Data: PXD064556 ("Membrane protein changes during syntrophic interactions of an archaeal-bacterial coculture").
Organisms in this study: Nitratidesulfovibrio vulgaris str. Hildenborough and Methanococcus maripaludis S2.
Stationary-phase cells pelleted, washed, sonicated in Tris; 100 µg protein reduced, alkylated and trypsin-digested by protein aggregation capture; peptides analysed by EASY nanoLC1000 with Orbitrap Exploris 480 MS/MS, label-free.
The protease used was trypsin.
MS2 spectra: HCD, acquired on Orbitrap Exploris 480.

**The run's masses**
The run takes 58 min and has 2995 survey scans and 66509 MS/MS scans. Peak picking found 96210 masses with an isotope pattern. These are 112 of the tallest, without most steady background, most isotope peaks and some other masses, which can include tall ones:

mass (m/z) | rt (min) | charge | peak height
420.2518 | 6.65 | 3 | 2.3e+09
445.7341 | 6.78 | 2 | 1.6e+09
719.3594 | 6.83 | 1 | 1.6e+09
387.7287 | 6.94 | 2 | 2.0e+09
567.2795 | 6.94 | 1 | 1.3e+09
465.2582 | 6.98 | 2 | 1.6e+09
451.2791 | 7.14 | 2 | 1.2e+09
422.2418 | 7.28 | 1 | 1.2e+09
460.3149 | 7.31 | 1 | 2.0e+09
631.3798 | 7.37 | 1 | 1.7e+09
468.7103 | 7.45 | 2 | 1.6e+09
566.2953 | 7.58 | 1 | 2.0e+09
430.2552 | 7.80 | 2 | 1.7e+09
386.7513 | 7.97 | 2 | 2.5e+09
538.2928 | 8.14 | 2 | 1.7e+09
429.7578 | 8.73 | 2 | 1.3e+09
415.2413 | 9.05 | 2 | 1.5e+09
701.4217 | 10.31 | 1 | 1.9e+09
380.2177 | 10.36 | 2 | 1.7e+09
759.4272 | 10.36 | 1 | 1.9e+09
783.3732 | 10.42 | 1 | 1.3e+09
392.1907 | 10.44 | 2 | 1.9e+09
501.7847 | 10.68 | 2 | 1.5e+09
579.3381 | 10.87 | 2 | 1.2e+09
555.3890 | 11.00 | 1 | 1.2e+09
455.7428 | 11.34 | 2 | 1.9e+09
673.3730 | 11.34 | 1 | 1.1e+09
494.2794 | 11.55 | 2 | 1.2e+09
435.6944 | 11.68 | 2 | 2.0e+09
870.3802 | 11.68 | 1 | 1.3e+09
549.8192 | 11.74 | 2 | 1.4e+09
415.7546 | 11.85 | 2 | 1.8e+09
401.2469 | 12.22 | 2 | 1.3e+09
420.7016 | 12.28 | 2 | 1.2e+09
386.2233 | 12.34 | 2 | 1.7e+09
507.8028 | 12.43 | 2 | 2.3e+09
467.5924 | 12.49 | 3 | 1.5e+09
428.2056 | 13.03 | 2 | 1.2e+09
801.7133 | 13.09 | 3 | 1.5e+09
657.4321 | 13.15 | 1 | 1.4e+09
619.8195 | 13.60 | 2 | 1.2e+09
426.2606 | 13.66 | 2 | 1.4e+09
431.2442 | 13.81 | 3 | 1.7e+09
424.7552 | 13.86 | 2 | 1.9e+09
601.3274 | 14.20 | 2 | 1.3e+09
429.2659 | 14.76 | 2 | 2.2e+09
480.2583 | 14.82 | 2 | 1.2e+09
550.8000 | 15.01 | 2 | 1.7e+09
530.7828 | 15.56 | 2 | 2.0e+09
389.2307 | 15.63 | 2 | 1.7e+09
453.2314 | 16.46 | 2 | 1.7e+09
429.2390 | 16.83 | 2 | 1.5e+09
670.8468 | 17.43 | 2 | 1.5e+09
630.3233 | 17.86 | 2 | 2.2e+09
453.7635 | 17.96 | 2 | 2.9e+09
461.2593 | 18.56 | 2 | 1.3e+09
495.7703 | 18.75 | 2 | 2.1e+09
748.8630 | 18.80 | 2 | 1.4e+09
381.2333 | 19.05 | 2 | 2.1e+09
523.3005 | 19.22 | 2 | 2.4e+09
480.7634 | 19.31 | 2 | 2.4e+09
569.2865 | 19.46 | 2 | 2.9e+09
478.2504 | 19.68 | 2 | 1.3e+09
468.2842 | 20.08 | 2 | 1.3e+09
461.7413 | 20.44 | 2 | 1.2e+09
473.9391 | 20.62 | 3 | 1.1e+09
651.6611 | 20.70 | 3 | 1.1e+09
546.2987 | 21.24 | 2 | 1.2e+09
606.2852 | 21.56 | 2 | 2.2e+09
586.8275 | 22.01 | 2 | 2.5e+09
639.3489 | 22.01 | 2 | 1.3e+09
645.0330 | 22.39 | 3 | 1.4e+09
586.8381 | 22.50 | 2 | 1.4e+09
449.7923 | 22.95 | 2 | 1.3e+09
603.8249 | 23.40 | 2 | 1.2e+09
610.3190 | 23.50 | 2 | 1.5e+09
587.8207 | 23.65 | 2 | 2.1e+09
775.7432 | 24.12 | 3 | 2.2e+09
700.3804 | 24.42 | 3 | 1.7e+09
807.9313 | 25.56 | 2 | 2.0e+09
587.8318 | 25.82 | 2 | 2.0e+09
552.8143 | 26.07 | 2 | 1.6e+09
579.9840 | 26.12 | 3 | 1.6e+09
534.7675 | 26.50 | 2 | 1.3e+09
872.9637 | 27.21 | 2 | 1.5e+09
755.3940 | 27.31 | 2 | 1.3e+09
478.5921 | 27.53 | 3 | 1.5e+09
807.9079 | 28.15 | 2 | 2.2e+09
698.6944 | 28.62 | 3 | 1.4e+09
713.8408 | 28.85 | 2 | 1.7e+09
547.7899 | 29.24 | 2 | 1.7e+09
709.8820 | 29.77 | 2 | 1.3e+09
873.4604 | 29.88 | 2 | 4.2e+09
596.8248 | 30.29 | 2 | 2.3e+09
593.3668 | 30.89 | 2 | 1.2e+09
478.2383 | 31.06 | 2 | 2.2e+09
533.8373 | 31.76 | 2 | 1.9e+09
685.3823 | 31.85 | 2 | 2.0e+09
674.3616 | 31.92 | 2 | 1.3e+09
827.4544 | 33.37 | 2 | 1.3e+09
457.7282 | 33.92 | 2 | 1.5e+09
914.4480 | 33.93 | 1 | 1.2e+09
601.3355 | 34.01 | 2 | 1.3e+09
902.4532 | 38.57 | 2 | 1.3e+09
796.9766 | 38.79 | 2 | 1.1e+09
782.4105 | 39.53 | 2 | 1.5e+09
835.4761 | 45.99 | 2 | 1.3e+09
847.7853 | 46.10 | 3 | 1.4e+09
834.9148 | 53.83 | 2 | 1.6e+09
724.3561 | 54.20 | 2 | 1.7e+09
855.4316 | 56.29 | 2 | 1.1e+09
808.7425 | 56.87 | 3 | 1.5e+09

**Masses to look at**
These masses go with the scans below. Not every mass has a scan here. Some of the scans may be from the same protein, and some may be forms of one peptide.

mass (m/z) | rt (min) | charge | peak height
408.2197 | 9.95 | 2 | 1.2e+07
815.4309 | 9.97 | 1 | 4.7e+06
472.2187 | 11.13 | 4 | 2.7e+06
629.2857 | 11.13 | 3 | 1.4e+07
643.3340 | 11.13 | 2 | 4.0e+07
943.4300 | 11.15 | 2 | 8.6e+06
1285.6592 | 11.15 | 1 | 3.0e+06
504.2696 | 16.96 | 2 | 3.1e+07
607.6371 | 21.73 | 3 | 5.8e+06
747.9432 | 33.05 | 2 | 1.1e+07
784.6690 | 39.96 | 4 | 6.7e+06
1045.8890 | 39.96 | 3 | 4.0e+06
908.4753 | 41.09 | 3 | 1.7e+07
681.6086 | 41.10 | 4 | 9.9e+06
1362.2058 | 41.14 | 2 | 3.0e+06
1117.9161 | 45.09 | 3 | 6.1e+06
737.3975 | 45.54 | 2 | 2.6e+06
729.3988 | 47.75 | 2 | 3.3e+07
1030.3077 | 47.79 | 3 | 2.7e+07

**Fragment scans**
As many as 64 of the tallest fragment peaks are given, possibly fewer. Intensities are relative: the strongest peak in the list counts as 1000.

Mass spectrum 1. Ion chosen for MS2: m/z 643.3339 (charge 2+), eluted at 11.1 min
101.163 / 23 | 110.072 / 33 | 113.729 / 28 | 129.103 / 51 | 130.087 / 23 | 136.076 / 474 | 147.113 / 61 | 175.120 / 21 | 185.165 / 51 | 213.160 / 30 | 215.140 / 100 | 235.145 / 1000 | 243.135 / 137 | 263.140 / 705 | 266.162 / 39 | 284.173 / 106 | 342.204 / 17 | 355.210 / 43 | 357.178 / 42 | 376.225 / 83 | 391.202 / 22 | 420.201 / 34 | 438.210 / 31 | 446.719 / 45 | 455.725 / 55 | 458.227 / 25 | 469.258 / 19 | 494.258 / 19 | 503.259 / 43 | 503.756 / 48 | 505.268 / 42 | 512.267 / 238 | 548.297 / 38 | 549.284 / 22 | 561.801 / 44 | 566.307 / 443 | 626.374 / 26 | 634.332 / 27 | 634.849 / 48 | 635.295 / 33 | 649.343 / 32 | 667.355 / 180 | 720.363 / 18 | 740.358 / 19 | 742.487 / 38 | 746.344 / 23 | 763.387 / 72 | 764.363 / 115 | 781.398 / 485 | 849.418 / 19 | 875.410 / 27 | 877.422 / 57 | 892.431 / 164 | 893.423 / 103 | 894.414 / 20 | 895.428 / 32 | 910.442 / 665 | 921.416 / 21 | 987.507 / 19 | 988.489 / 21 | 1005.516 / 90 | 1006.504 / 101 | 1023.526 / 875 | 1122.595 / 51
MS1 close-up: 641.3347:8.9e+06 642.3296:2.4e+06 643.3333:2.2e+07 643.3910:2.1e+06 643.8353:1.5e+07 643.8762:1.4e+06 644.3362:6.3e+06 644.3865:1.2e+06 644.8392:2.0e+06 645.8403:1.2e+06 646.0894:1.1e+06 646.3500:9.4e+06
Proposed sequence: YVIENTPNAHK
Probability correct: 0.99
From: 2-isopropylmalate synthase (leuA, Q726X5, Nitratidesulfovibrio vulgaris)
Identified fragments: 110.072 is imm. H; 129.103 is y1-18; 130.087 is y1-17; 136.076 is imm. Y; 147.113 is y1; 185.165 is int. VI-28; 213.160 is int. VI; 215.140 is int. IE-28; 235.145 is a2; 243.135 is int. IE; 263.140 is b2; 266.162 is y2-18; 284.173 is y2; 342.204 is int. VIE; 355.210 is y3; 357.178 is int. IEN; 376.225 is b3; 391.202 is y7^2; 420.201 is int. PNAH; 446.719 is y8-18^2; 455.725 is y8^2; 458.227 is int. IENT; 469.258 is y4; 503.259 is y9-18^2; 503.756 is y9-17^2; 505.268 is b4; 512.267 is y9^2; 549.284 is y5-17; 561.801 is y10^2; 566.307 is y5; 634.332 is precursor-18^2; 649.343 is y6-18; 667.355 is y6; 720.363 is b6; 763.387 is y7-18; 781.398 is y7; 892.431 is y8-18; 893.423 is y8-17; 910.442 is y8; 1005.516 is y9-18; 1006.504 is y9-17; 1023.526 is y9; 1122.595 is y10

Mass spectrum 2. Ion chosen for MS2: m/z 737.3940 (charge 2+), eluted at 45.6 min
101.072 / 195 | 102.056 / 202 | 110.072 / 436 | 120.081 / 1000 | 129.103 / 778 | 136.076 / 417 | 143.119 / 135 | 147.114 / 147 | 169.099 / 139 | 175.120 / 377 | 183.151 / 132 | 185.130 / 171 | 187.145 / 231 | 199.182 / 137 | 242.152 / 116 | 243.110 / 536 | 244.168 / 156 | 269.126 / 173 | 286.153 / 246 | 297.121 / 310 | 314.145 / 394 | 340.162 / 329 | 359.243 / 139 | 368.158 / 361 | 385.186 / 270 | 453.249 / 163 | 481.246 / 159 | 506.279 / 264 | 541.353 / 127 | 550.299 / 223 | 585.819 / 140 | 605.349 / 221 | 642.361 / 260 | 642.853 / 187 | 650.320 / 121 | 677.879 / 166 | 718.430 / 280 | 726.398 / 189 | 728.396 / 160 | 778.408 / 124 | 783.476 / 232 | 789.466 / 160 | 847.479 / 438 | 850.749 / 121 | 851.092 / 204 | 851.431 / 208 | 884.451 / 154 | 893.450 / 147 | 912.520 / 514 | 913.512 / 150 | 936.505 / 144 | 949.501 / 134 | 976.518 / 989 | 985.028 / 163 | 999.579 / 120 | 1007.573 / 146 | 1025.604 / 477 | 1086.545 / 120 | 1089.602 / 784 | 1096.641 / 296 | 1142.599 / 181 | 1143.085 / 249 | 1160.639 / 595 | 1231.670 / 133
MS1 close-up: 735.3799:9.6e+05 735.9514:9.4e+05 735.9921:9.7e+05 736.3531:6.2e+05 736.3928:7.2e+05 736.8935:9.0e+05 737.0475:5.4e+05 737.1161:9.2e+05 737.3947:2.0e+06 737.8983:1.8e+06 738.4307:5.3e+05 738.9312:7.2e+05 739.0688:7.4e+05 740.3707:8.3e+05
Proposed sequence: AGNAALEELVM[Oxidation]ALR
Probability correct: 0.99
From: 2-isopropylmalate synthase (leuA, Q726X5, Nitratidesulfovibrio vulgaris)
Identified fragments: 101.072 is a2; 102.056 is imm. E; 175.120 is y1; 243.110 is b3; 286.153 is a4; 297.121 is b4-17; 314.145 is b4; 359.243 is y3; 368.158 is b5-17; 385.186 is b5; 481.246 is b6-17; 506.279 is y4; 605.349 is y5; 718.430 is y6; 728.396 is precursor-18^2; 783.476 is y7-64; 847.479 is y7; 851.431 is b9-18; 912.520 is y8-64; 976.518 is y8; 1025.604 is y9-64; 1089.602 is y9; 1096.641 is y10-64; 1160.639 is y10; 1231.670 is y11

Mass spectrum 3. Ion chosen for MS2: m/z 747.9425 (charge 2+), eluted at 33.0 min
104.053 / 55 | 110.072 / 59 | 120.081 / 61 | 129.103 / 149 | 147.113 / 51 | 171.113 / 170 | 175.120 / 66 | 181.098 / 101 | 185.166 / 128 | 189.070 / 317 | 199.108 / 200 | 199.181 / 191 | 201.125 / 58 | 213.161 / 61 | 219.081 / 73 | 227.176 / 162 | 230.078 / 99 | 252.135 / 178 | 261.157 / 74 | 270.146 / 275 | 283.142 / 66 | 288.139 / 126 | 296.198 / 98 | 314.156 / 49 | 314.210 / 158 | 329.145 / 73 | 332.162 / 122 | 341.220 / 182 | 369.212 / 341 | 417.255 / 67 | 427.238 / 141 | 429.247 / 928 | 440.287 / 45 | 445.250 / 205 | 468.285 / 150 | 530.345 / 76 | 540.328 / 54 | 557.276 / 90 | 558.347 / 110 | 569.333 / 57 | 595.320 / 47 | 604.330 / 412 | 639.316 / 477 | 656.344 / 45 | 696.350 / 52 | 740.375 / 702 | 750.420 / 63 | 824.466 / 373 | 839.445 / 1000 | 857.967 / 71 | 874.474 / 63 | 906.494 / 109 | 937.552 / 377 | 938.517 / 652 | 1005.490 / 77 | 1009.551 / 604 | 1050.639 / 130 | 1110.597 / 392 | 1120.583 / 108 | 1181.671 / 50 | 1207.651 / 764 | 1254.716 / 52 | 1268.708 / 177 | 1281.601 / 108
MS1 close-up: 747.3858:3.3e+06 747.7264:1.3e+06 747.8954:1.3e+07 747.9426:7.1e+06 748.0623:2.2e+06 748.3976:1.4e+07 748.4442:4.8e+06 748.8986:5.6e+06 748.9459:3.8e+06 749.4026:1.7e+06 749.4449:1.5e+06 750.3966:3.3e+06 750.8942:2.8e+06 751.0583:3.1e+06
Proposed sequence: LLSMIIGQPIPANK
Probability correct: 0.99
From: 2-isopropylmalate synthase (leuA, Q726X5, Nitratidesulfovibrio vulgaris)
Identified fragments: 104.053 is imm. M; 129.103 is y1-18; 147.113 is y1; 199.181 is a2; 227.176 is b2; 261.157 is y2; 283.142 is int. GQP; 296.198 is b3-18; 314.210 is b3; 417.255 is a4; 427.238 is b4-18; 429.247 is y4; 445.250 is b4; 540.328 is b5-18; 750.420 is y7-17; 824.466 is y8; 937.552 is y9; 1050.639 is y10; 1181.671 is y11; 1268.708 is y12
Apparently also in the isolation window: MGVPTAVVTPFYGR [z=2] - 175.120 is y1; 189.070 is b2; 288.139 is b3; 557.276 is b6; 656.344 is b7; 740.375 is y6; 839.445 is y7; 938.517 is y8; 1009.551 is y9; 1110.597 is y10; 1207.651 is y11

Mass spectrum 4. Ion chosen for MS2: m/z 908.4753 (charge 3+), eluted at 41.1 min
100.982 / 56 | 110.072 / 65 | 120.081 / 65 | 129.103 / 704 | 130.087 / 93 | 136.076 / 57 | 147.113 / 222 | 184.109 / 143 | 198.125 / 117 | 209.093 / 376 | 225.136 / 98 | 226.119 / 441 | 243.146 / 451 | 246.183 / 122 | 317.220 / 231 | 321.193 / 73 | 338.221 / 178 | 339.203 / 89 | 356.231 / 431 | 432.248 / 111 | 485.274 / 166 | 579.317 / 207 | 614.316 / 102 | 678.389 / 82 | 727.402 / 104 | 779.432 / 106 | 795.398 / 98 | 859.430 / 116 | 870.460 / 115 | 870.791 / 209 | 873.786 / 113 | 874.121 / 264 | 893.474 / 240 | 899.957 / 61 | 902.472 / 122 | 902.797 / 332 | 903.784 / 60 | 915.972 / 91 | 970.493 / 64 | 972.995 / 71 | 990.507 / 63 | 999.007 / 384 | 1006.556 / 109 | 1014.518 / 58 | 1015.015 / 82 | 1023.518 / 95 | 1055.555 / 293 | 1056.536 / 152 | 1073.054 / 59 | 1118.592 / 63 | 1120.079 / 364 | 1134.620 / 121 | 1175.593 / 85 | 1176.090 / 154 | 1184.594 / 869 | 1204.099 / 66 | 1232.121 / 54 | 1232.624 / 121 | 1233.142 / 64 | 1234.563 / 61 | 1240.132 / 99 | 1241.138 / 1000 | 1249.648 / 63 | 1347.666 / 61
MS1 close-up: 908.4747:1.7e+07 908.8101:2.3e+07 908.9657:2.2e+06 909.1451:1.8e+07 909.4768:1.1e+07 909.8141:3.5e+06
Proposed sequence: NKLEELGYRLEEDQLNTVFDAVK
Probability correct: 0.99
From: 2-isopropylmalate synthase (leuA, Q726X5, Nitratidesulfovibrio vulgaris)
Identified fragments: 120.081 is imm. F; 129.103 is y1-18; 130.087 is y1-17; 136.076 is imm. Y; 147.113 is y1; 225.136 is b2-18; 226.119 is b2-17; 243.146 is b2; 246.183 is y2; 317.220 is y3; 338.221 is b3-18; 339.203 is b3-17; 356.231 is b3; 432.248 is y4; 485.274 is b4; 579.317 is y5; 614.316 is b5; 678.389 is y6; 727.402 is b6; 779.432 is y7; 795.398 is b13^2; 859.430 is b14^2; 870.460 is y22^3; 870.791 is y22^3 M+1; 893.474 is y8; 902.472 is precursor-18^3; 902.797 is precursor-17^3; 915.972 is b15^2; 970.493 is y16^2; 972.995 is b16^2; 999.007 is y17^2; 1006.556 is y9; 1014.518 is b17-18^2; 1015.015 is b17-18^2 M+1; 1023.518 is b17^2; 1055.555 is y18^2; 1073.054 is b18^2; 1120.079 is y19^2; 1134.620 is y10; 1175.593 is y20-18^2; 1176.090 is y20-17^2; 1184.594 is y20^2; 1204.099 is b20^2; 1232.121 is y21-18^2; 1232.624 is y11-17; 1241.138 is y21^2; 1249.648 is y11

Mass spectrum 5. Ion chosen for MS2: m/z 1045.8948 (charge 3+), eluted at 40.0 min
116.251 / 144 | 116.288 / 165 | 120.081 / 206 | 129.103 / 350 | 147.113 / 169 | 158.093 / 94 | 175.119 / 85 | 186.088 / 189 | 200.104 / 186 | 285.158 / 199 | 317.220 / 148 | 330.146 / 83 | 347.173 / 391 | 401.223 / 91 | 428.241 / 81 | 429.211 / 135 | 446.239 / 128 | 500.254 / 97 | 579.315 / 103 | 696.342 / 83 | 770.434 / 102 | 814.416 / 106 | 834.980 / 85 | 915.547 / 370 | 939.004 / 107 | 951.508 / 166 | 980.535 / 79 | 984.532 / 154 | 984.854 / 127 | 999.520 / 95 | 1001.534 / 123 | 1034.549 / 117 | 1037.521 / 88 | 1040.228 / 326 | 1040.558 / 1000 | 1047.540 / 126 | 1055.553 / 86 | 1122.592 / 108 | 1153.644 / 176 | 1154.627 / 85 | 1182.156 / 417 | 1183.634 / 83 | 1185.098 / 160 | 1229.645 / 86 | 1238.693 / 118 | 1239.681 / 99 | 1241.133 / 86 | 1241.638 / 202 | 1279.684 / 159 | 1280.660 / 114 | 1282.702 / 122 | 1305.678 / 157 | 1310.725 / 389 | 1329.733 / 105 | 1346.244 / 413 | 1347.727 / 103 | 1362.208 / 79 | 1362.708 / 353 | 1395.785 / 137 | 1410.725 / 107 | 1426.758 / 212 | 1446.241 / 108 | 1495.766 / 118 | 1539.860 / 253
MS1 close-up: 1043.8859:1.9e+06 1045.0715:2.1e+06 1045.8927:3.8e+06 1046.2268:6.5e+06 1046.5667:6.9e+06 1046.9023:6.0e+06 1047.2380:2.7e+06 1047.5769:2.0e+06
Compared with scan 4, this peptide measures about 412.26 Da heavier. Shared peaks include that scan's y1, y3, y5, y18^2 and y21^2. Shifted by that mass, divided by the ion's charge: that scan's b13^2 to 1001.534 (b17^2 here), b17^2 to 1229.645 (b21^2 here).
Proposed sequence: NAVKNKLEELGYRLEEDQLNTVFDAVK
Probability correct: 0.90
From: 2-isopropylmalate synthase (leuA, Q726X5, Nitratidesulfovibrio vulgaris)
Identified fragments: 120.081 is imm. F; 129.103 is y1-18; 147.113 is y1; 158.093 is a2; 186.088 is b2; 285.158 is b3; 317.220 is y3; 579.315 is y5; 1001.534 is b17^2; 1055.553 is y18^2; 1229.645 is b21^2; 1241.133 is y21^2; 1241.638 is y21^2 M+1; 1362.208 is y23^2
Apparently also in the isolation window: QAFVAGSIGPTGHFVKPLGEVEPAALVAAFR [z=3] - 175.119 is y1; 200.104 is b2; 347.173 is b3; 446.239 is b4; 915.547 is y9; 1539.860 is y15

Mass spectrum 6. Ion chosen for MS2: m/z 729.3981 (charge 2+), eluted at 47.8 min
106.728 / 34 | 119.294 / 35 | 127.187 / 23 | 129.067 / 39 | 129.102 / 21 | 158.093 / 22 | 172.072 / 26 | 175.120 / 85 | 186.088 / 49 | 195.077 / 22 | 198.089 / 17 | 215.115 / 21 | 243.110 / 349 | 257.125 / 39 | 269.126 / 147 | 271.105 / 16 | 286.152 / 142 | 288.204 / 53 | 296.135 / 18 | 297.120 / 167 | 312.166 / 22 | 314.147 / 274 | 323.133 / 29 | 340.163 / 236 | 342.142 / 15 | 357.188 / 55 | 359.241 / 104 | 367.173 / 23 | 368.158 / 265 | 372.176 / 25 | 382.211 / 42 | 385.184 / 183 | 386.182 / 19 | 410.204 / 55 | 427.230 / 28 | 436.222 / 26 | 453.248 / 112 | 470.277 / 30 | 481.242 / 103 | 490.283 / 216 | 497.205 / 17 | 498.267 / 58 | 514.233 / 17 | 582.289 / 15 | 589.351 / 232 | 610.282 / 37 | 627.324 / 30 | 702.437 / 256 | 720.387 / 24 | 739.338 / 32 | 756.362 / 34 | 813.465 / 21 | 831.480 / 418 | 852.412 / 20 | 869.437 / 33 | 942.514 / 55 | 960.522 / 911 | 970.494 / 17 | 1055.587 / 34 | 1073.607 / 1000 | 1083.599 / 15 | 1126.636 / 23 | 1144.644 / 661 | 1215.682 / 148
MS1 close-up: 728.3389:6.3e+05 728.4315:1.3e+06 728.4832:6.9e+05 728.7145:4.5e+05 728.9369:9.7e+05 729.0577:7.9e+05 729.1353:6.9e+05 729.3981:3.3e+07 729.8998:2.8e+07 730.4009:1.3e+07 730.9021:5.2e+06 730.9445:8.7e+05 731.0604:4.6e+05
Relative to scan 2, the neutral mass is about 15.99 Da lighter. Recurring here: that scan's b3, b4, b5, y1 and y3. Moved by the same mass: that scan's y4 to 490.283, y5 to 589.351, y6 to 702.437, y7 to 831.480, y8 to 960.522.
Proposed sequence: AGNAALEELVMALR
Probability correct: 0.99
From: 2-isopropylmalate synthase (leuA, Q726X5, Nitratidesulfovibrio vulgaris)
Identified fragments: 129.067 is b2; 158.093 is y1-17; 172.072 is int. GN; 175.120 is y1; 186.088 is int. NA; 215.115 is a3; 243.110 is b3; 257.125 is int. NAA; 286.152 is a4; 288.204 is y2; 296.135 is b4-18; 297.120 is b4-17; 314.147 is b4; 357.188 is a5; 359.241 is y3; 367.173 is b5-18; 368.158 is b5-17; 372.176 is int. LEE; 385.184 is b5; 470.277 is a6; 481.242 is b6-17; 490.283 is y4; 498.267 is b6; 589.351 is y5; 610.282 is b7-17; 702.437 is y6; 720.387 is precursor-18^2; 756.362 is b8; 813.465 is y7-18; 831.480 is y7; 852.412 is b9-17; 869.437 is b9; 942.514 is y8-18; 960.522 is y8; 1055.587 is y9-18; 1073.607 is y9; 1126.636 is y10-18; 1144.644 is y10; 1215.682 is y11

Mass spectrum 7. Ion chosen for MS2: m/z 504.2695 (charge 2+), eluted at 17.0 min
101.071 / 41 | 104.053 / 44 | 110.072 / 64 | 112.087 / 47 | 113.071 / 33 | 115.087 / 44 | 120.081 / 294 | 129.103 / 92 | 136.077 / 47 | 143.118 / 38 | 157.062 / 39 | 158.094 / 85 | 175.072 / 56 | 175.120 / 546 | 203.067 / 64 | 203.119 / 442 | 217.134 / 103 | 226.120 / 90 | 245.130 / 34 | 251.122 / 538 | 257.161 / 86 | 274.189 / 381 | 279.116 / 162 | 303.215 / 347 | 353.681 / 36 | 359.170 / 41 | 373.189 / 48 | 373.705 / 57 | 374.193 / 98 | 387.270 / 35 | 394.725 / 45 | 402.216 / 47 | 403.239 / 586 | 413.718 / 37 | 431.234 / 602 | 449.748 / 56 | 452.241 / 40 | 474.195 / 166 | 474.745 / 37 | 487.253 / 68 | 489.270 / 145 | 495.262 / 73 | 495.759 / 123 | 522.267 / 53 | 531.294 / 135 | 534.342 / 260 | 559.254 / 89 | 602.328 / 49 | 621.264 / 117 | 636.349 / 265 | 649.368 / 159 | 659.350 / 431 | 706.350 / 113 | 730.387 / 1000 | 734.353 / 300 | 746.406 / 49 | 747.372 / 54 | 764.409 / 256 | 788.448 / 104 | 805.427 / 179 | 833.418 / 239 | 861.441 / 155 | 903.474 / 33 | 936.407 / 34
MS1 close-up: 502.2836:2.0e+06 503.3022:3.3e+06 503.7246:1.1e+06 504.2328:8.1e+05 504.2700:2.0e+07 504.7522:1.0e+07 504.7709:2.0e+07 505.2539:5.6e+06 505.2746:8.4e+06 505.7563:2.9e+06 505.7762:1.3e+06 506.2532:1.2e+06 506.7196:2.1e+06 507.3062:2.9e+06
Proposed sequence: SDRDFLVR
Probability correct: 0.99
From: 2-isopropylmalate synthase (leuA, Q726X5, Nitratidesulfovibrio vulgaris)
Identified fragments: 112.087 is imm. R-17; 120.081 is imm. F; 158.094 is y1-17; 175.072 is a2; 175.120 is y1; 203.067 is b2; 257.161 is y2-17; 274.189 is y2; 359.170 is b3; 387.270 is y3; 394.725 is y6-17^2; 403.239 is y6^2; 452.241 is y7-17^2; 474.195 is b4; 495.262 is precursor-18^2; 495.759 is precursor-17^2; 534.342 is y4; 621.264 is b5; 649.368 is y5; 706.350 is a6; 734.353 is b6; 788.448 is y6-17; 805.427 is a7; 833.418 is b7; 903.474 is y7-17
Apparently also in the isolation window: FMAGAAADVR [z=2] - 279.116 is b2; 531.294 is y5; 602.328 is y6; 659.350 is y7; 730.387 is y8

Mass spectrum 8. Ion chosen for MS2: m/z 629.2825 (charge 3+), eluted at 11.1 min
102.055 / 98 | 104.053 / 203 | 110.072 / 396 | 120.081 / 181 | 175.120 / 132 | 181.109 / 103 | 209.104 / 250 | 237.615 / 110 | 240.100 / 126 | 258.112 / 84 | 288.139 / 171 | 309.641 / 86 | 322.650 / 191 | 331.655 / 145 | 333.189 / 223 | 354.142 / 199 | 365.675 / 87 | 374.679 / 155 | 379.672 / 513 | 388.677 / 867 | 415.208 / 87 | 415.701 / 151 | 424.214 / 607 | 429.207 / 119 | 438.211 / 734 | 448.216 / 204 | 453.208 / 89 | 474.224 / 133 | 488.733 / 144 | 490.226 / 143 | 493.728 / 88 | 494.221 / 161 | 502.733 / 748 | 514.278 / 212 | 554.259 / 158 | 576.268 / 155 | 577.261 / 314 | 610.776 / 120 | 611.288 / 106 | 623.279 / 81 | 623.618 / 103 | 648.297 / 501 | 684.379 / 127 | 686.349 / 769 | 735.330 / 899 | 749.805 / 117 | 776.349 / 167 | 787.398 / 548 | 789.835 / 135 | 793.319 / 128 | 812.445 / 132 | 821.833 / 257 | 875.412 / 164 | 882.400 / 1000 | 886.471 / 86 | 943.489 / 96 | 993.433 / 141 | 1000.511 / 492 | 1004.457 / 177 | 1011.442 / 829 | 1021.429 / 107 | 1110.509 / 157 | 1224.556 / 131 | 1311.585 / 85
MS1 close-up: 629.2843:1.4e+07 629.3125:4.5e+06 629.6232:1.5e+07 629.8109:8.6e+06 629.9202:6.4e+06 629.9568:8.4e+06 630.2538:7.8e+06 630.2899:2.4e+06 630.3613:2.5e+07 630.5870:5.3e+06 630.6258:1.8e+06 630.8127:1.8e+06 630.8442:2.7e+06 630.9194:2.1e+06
Proposed sequence: HAAGHTSNVEFSAEDASR
Probability correct: 0.90
From: 2-isopropylmalate synthase (leuA, Q726X5, Nitratidesulfovibrio vulgaris)
Identified fragments: 102.055 is imm. E; 110.072 is imm. H; 120.081 is imm. F; 175.120 is y1; 181.109 is a2; 209.104 is b2; 237.615 is b5^2; 288.139 is b6^2; 322.650 is b7-18^2; 331.655 is b7^2; 333.189 is y3; 379.672 is b8-18^2; 388.677 is b8^2; 429.207 is b9-18^2; 438.211 is b9^2; 448.216 is y4; 474.224 is b5; 493.728 is b10-18^2; 494.221 is b10-17^2; 502.733 is b10^2; 576.268 is b11^2; 577.261 is y5; 610.776 is b12-18^2; 623.279 is precursor-18^3; 623.618 is precursor-17^3; 648.297 is y6; 735.330 is y7; 776.349 is b8; 875.412 is b9; 882.400 is y8; 993.433 is y9-18; 1004.457 is b10; 1011.442 is y9; 1110.509 is y10; 1224.556 is y11; 1311.585 is y12

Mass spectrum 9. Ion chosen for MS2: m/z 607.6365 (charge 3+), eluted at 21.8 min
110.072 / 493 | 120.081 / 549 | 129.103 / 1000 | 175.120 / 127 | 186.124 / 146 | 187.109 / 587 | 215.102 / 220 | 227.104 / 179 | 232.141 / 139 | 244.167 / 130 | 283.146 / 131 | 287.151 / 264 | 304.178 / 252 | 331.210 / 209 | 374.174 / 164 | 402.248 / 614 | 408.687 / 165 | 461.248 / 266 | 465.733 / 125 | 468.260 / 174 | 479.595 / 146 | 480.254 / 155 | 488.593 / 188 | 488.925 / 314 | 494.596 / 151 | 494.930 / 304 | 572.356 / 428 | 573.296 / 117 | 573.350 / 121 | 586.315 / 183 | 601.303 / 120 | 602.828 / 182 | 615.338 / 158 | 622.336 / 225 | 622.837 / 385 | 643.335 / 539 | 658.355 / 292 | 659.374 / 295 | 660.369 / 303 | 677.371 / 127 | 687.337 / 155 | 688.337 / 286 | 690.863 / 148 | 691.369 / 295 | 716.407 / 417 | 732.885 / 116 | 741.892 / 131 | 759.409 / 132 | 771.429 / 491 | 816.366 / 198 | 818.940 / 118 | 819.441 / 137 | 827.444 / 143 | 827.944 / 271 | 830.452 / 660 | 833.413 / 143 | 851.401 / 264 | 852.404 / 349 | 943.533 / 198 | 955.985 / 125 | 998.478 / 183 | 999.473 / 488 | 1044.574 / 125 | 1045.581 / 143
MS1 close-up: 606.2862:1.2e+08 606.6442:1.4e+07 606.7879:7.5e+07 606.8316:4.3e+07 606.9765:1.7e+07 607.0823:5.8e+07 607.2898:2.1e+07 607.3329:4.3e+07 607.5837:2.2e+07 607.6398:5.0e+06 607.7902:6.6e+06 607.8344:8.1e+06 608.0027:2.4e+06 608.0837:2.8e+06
Proposed sequence: HRETYEIMTPESIGR selected as M+2
Probability correct: 0.55
From: 2-isopropylmalate synthase (leuA, Q726X5, Nitratidesulfovibrio vulgaris), if the peptide is right
Identified fragments: 110.072 is imm. H; 175.120 is y1; 232.141 is y2; 408.687 is b6^2; 658.355 is y6; 759.409 is y7; 816.366 is b6

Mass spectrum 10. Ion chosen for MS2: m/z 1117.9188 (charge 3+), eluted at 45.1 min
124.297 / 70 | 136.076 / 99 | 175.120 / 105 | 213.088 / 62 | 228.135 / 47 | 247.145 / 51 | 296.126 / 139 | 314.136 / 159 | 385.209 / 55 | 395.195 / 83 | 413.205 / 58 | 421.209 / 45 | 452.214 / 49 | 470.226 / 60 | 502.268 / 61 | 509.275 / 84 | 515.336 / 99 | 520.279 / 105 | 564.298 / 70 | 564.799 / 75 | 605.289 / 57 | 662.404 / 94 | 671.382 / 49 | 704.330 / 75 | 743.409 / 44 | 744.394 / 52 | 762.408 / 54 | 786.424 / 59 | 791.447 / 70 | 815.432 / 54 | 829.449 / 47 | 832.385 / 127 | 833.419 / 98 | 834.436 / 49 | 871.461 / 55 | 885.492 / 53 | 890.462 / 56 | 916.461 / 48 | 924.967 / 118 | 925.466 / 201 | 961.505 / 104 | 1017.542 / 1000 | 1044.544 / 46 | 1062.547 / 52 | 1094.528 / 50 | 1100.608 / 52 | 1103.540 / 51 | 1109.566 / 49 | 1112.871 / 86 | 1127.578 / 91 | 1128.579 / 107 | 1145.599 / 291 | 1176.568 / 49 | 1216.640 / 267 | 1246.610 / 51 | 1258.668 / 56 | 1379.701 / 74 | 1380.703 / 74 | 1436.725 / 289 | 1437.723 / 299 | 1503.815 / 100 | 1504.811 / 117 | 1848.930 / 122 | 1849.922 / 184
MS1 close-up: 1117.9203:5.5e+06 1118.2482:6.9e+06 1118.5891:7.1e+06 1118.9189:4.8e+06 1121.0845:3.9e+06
Proposed sequence: VFTTAIEAGATTINIPDTVGYAQPEEFGALVR
Probability correct: 0.99
From: 2-isopropylmalate synthase (leuA, Q726X5, Nitratidesulfovibrio vulgaris)
Identified fragments: 136.076 is imm. Y; 175.120 is y1; 213.088 is int. PD; 228.135 is int. IN; 247.145 is b2; 296.126 is int. PDT-18; 314.136 is int. PDT; 385.209 is int. AIEA; 413.205 is int. PDTV; 421.209 is int. FTTA; 470.226 is int. PDTVG; 502.268 is b5-18; 509.275 is y9^2; 515.336 is y5; 520.279 is b5; 564.298 is y10-18^2; 564.799 is y10-18^2 M+1; 662.404 is y6; 744.394 is b7-18; 762.408 is b7; 791.447 is y7; 815.432 is b8-18; 890.462 is b9; 916.461 is y17-17^2; 924.967 is y17^2; 925.466 is y17^2 M+1; 961.505 is b10; 1017.542 is y9; 1044.544 is b11-18; 1062.547 is b11; 1128.579 is y10-17; 1145.599 is y10; 1216.640 is y11; 1258.668 is b13-18; 1379.701 is y12; 1380.703 is y12 M+1; 1436.725 is y13; 1437.723 is y13 M+1; 1503.815 is b15; 1504.811 is b15 M+1; 1848.930 is y17; 1849.922 is y17 M+1

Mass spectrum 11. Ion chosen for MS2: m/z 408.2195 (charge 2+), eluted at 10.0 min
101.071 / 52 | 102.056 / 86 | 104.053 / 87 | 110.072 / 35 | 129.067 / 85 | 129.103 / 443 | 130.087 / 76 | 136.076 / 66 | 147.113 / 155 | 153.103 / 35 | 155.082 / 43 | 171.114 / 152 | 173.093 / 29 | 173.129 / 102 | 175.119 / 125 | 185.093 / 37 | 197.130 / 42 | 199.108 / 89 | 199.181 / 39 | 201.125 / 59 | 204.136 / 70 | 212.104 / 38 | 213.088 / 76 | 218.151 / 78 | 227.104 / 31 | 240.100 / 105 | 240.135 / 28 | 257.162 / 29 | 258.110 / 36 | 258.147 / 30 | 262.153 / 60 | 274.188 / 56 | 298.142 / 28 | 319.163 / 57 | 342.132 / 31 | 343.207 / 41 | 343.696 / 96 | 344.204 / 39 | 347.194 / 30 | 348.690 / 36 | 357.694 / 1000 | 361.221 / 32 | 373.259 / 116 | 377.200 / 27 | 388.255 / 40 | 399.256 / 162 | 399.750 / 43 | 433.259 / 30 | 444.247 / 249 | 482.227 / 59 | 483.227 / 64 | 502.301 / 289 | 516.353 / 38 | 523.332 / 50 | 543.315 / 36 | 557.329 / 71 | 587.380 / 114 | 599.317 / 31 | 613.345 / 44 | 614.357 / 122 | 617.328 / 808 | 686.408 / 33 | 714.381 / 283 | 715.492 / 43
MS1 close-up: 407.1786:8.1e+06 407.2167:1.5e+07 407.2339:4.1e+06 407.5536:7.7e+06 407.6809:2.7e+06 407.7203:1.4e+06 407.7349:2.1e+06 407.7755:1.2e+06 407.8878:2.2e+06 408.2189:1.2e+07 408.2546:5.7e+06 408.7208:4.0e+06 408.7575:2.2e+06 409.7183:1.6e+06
Proposed sequence: TPDEVVR
Probability correct: 0.99
From: 2-isopropylmalate synthase (leuA, Q726X5, Nitratidesulfovibrio vulgaris)
Identified fragments: 102.056 is imm. E; 171.114 is a2; 175.119 is y1; 185.093 is int. PD-28; 199.108 is b2; 213.088 is int. PD; 257.162 is y2-17; 274.188 is y2; 342.132 is int. PDE; 348.690 is y6-18^2; 357.694 is y6^2; 373.259 is y3; 502.301 is y4; 599.317 is y5-18; 617.328 is y5; 714.381 is y6

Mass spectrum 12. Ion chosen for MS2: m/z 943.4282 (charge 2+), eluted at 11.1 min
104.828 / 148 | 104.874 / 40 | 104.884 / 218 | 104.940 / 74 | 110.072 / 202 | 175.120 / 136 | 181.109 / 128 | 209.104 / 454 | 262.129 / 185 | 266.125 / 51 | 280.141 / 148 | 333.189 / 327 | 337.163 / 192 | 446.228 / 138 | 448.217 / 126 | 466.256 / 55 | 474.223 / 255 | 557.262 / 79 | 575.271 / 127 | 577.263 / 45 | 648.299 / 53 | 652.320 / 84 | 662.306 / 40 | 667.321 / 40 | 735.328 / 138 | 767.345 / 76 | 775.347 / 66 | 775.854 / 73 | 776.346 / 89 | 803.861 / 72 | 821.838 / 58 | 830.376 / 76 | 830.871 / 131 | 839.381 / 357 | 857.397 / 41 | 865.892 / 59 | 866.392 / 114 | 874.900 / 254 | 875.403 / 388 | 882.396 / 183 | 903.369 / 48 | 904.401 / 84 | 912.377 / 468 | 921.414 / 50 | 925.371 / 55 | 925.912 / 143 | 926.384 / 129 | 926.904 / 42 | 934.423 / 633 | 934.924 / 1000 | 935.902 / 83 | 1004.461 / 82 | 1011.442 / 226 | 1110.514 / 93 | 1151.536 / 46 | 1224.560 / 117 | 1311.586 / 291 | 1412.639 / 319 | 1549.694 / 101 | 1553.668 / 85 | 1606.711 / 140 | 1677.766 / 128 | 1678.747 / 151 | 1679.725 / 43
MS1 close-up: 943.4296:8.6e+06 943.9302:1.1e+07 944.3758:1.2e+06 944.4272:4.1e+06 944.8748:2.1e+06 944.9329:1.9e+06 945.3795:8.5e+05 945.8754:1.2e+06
The same neutral mass as scan 8, at another charge and at about the same time. Shared peaks include scan 8's y5, y6, y7, y8, y9, y10, y11 and y12.
Proposed sequence: HAAGHTSNVEFSAEDASR
Probability correct: 0.99
From: 2-isopropylmalate synthase (leuA, Q726X5, Nitratidesulfovibrio vulgaris)
Identified fragments: 110.072 is imm. H; 175.120 is y1; 181.109 is a2; 209.104 is b2; 262.129 is b3-18; 266.125 is int. AGH; 280.141 is b3; 333.189 is y3; 337.163 is b4; 446.228 is a5; 448.217 is y4; 474.223 is b5; 557.262 is b6-18; 575.271 is b6; 577.263 is y5; 648.299 is y6; 662.306 is b7; 735.328 is y7; 775.347 is y14^2; 775.854 is y14^2 M+1; 776.346 is b8; 803.861 is y15^2; 830.376 is y16-18^2; 830.871 is y16-17^2; 839.381 is y16^2; 857.397 is b9-18; 865.892 is y17-18^2; 866.392 is y17-17^2; 874.900 is y17^2; 875.403 is y17^2 M+1; 882.396 is y8; 934.423 is precursor-18^2; 934.924 is precursor-17^2; 1004.461 is b10; 1011.442 is y9; 1110.514 is y10; 1151.536 is b11; 1224.560 is y11; 1311.586 is y12; 1412.639 is y13; 1549.694 is y14; 1553.668 is b15; 1606.711 is y15; 1677.766 is y16
Apparently also in the isolation window: GGMGSGM[Oxidation]MQMHDGEGPHR [z=2] - 466.256 is y4; 652.320 is y6; 767.345 is y7; 904.401 is y8

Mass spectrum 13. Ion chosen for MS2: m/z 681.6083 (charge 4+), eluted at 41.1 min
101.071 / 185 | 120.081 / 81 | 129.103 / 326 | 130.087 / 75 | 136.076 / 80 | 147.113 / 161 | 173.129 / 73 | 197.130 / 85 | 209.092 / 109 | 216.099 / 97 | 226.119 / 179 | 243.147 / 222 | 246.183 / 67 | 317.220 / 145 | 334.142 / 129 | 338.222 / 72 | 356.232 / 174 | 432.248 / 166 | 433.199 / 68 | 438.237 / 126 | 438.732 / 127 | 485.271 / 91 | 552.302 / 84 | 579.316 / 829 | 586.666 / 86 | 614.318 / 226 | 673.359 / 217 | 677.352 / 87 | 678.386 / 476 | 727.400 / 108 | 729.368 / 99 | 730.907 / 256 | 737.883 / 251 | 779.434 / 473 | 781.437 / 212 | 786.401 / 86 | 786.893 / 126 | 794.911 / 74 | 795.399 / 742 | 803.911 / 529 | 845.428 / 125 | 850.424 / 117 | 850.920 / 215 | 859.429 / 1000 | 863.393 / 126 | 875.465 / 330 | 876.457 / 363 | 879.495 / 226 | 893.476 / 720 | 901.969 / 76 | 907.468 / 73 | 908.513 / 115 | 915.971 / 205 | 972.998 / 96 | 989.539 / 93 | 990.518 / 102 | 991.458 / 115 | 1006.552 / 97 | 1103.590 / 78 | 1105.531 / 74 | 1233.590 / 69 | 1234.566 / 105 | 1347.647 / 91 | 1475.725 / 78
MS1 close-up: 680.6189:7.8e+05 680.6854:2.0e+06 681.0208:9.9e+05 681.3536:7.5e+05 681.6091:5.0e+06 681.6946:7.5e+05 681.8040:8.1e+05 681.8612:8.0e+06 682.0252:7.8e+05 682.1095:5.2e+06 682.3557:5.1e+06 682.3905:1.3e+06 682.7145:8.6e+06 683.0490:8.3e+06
Same neutral mass as scan 4, at another charge and at about the same time. The peaks in common include that scan's y1, y2, y3, y4, y5, y6, y7 and y8.
Proposed sequence: NKLEELGYRLEEDQLNTVFDAVK
Probability correct: 0.99
From: 2-isopropylmalate synthase (leuA, Q726X5, Nitratidesulfovibrio vulgaris)
Identified fragments: 101.071 is imm. Q; 120.081 is imm. F; 129.103 is y1-18; 130.087 is y1-17; 136.076 is imm. Y; 147.113 is y1; 216.099 is int. NT; 226.119 is b2-17; 243.147 is b2; 246.183 is y2; 317.220 is y3; 334.142 is int. FDA; 338.222 is b3-18; 356.232 is b3; 432.248 is y4; 438.237 is y8-18^2; 438.732 is y8-17^2; 485.271 is b4; 552.302 is b9^2; 579.316 is y5; 614.318 is b5; 673.359 is b11^2; 677.352 is precursor-17^4; 678.386 is y6; 727.400 is b6; 729.368 is b12-17^2; 737.883 is b12^2; 779.434 is y7; 786.401 is b13-18^2; 786.893 is b13-17^2; 795.399 is b13^2; 850.424 is b14-18^2; 850.920 is b14-17^2; 859.429 is b14^2; 875.465 is y8-18; 876.457 is y8-17; 893.476 is y8; 915.971 is b15^2; 972.998 is b16^2; 989.539 is y9-17; 1103.590 is b9

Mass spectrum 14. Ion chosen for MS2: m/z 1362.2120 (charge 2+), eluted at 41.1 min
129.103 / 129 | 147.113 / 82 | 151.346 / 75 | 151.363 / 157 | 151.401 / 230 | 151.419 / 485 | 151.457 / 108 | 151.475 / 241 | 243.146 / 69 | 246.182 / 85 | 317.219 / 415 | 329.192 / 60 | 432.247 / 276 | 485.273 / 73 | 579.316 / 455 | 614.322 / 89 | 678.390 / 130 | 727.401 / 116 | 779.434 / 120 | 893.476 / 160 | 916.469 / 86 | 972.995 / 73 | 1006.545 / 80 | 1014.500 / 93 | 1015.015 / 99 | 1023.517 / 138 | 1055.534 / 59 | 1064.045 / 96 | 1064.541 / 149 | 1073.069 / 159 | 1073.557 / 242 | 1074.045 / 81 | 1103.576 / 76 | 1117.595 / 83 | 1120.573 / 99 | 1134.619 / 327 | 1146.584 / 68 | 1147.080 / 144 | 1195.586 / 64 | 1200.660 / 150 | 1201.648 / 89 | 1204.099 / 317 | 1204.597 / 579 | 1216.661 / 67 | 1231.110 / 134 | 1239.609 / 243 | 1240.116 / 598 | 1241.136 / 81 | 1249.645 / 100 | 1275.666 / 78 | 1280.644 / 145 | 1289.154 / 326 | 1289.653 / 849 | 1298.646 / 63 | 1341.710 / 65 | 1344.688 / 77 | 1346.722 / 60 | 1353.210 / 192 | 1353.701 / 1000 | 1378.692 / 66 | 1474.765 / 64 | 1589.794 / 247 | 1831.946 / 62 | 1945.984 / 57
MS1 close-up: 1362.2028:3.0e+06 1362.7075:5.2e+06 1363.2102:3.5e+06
The same neutral mass as scan 13, at another charge and at about the same time. Shared peaks include scan 13's y1, y2, y3, y4, y5, y6, y7 and y8.
Proposed sequence: NKLEELGYRLEEDQLNTVFDAVK
Probability correct: 0.99
From: 2-isopropylmalate synthase (leuA, Q726X5, Nitratidesulfovibrio vulgaris)
Identified fragments: 129.103 is y1-18; 147.113 is y1; 243.146 is b2; 246.182 is y2; 317.219 is y3; 432.247 is y4; 485.273 is b4; 579.316 is y5; 614.322 is b5; 678.390 is y6; 727.401 is b6; 779.434 is y7; 893.476 is y8; 972.995 is b16^2; 1014.500 is b17-18^2; 1023.517 is b17^2; 1064.045 is b18-18^2; 1064.541 is b18-17^2; 1117.595 is y10-17; 1134.619 is y10; 1146.584 is b19^2; 1147.080 is b19^2 M+1; 1195.586 is b20-17^2; 1204.099 is b20^2; 1204.597 is b20^2 M+1; 1216.661 is b10; 1231.110 is b21-17^2; 1239.609 is b21^2; 1240.116 is b21^2 M+1; 1241.136 is y21^2; 1249.645 is y11; 1280.644 is b22-17^2; 1289.154 is b22^2; 1289.653 is b22^2 M+1; 1353.210 is precursor-18^2; 1353.701 is precursor-17^2; 1378.692 is y12; 1474.765 is b12; 1589.794 is b13

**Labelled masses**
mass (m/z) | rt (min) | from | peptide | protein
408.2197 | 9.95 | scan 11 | TPDEVVR | leuA
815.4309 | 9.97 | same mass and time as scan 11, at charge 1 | TPDEVVR | leuA
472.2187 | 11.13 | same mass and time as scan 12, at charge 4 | HAAGHTSNVEFSAEDASR | leuA
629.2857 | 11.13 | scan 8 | HAAGHTSNVEFSAEDASR | leuA
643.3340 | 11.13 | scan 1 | YVIENTPNAHK | leuA
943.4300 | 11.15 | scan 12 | HAAGHTSNVEFSAEDASR | leuA
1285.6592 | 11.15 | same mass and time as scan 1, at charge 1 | YVIENTPNAHK | leuA
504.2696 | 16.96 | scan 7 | SDRDFLVR | leuA
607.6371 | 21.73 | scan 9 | HRETYEIMTPESIGR selected as M+2 (uncertain) | leuA, if the peptide is right
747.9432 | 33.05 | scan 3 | LLSMIIGQPIPANK | leuA
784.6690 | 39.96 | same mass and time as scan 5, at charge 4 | NAVKNKLEELGYRLEEDQLNTVFDAVK | leuA
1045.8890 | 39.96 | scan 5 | NAVKNKLEELGYRLEEDQLNTVFDAVK | leuA
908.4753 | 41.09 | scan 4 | NKLEELGYRLEEDQLNTVFDAVK | leuA
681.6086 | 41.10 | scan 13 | NKLEELGYRLEEDQLNTVFDAVK | leuA
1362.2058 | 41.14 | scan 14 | NKLEELGYRLEEDQLNTVFDAVK | leuA
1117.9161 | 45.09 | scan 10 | VFTTAIEAGATTINIPDTVGYAQPEEFGALVR | leuA
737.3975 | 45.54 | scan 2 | AGNAALEELVM[Oxidation]ALR | leuA
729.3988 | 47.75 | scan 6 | AGNAALEELVMALR | leuA
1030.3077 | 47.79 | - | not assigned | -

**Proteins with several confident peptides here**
- Scans 1, 2, 3, 4, 5, 6, 7, 8, 10, 11, 12, 13 and 14: 9 peptides of 2-isopropylmalate synthase (leuA, Q726X5, Nitratidesulfovibrio vulgaris). These scans cover residues 114-120, 128-196, 236-249, 272-285 and 335-361 of its 509 residues. Scan 9 may belong here too.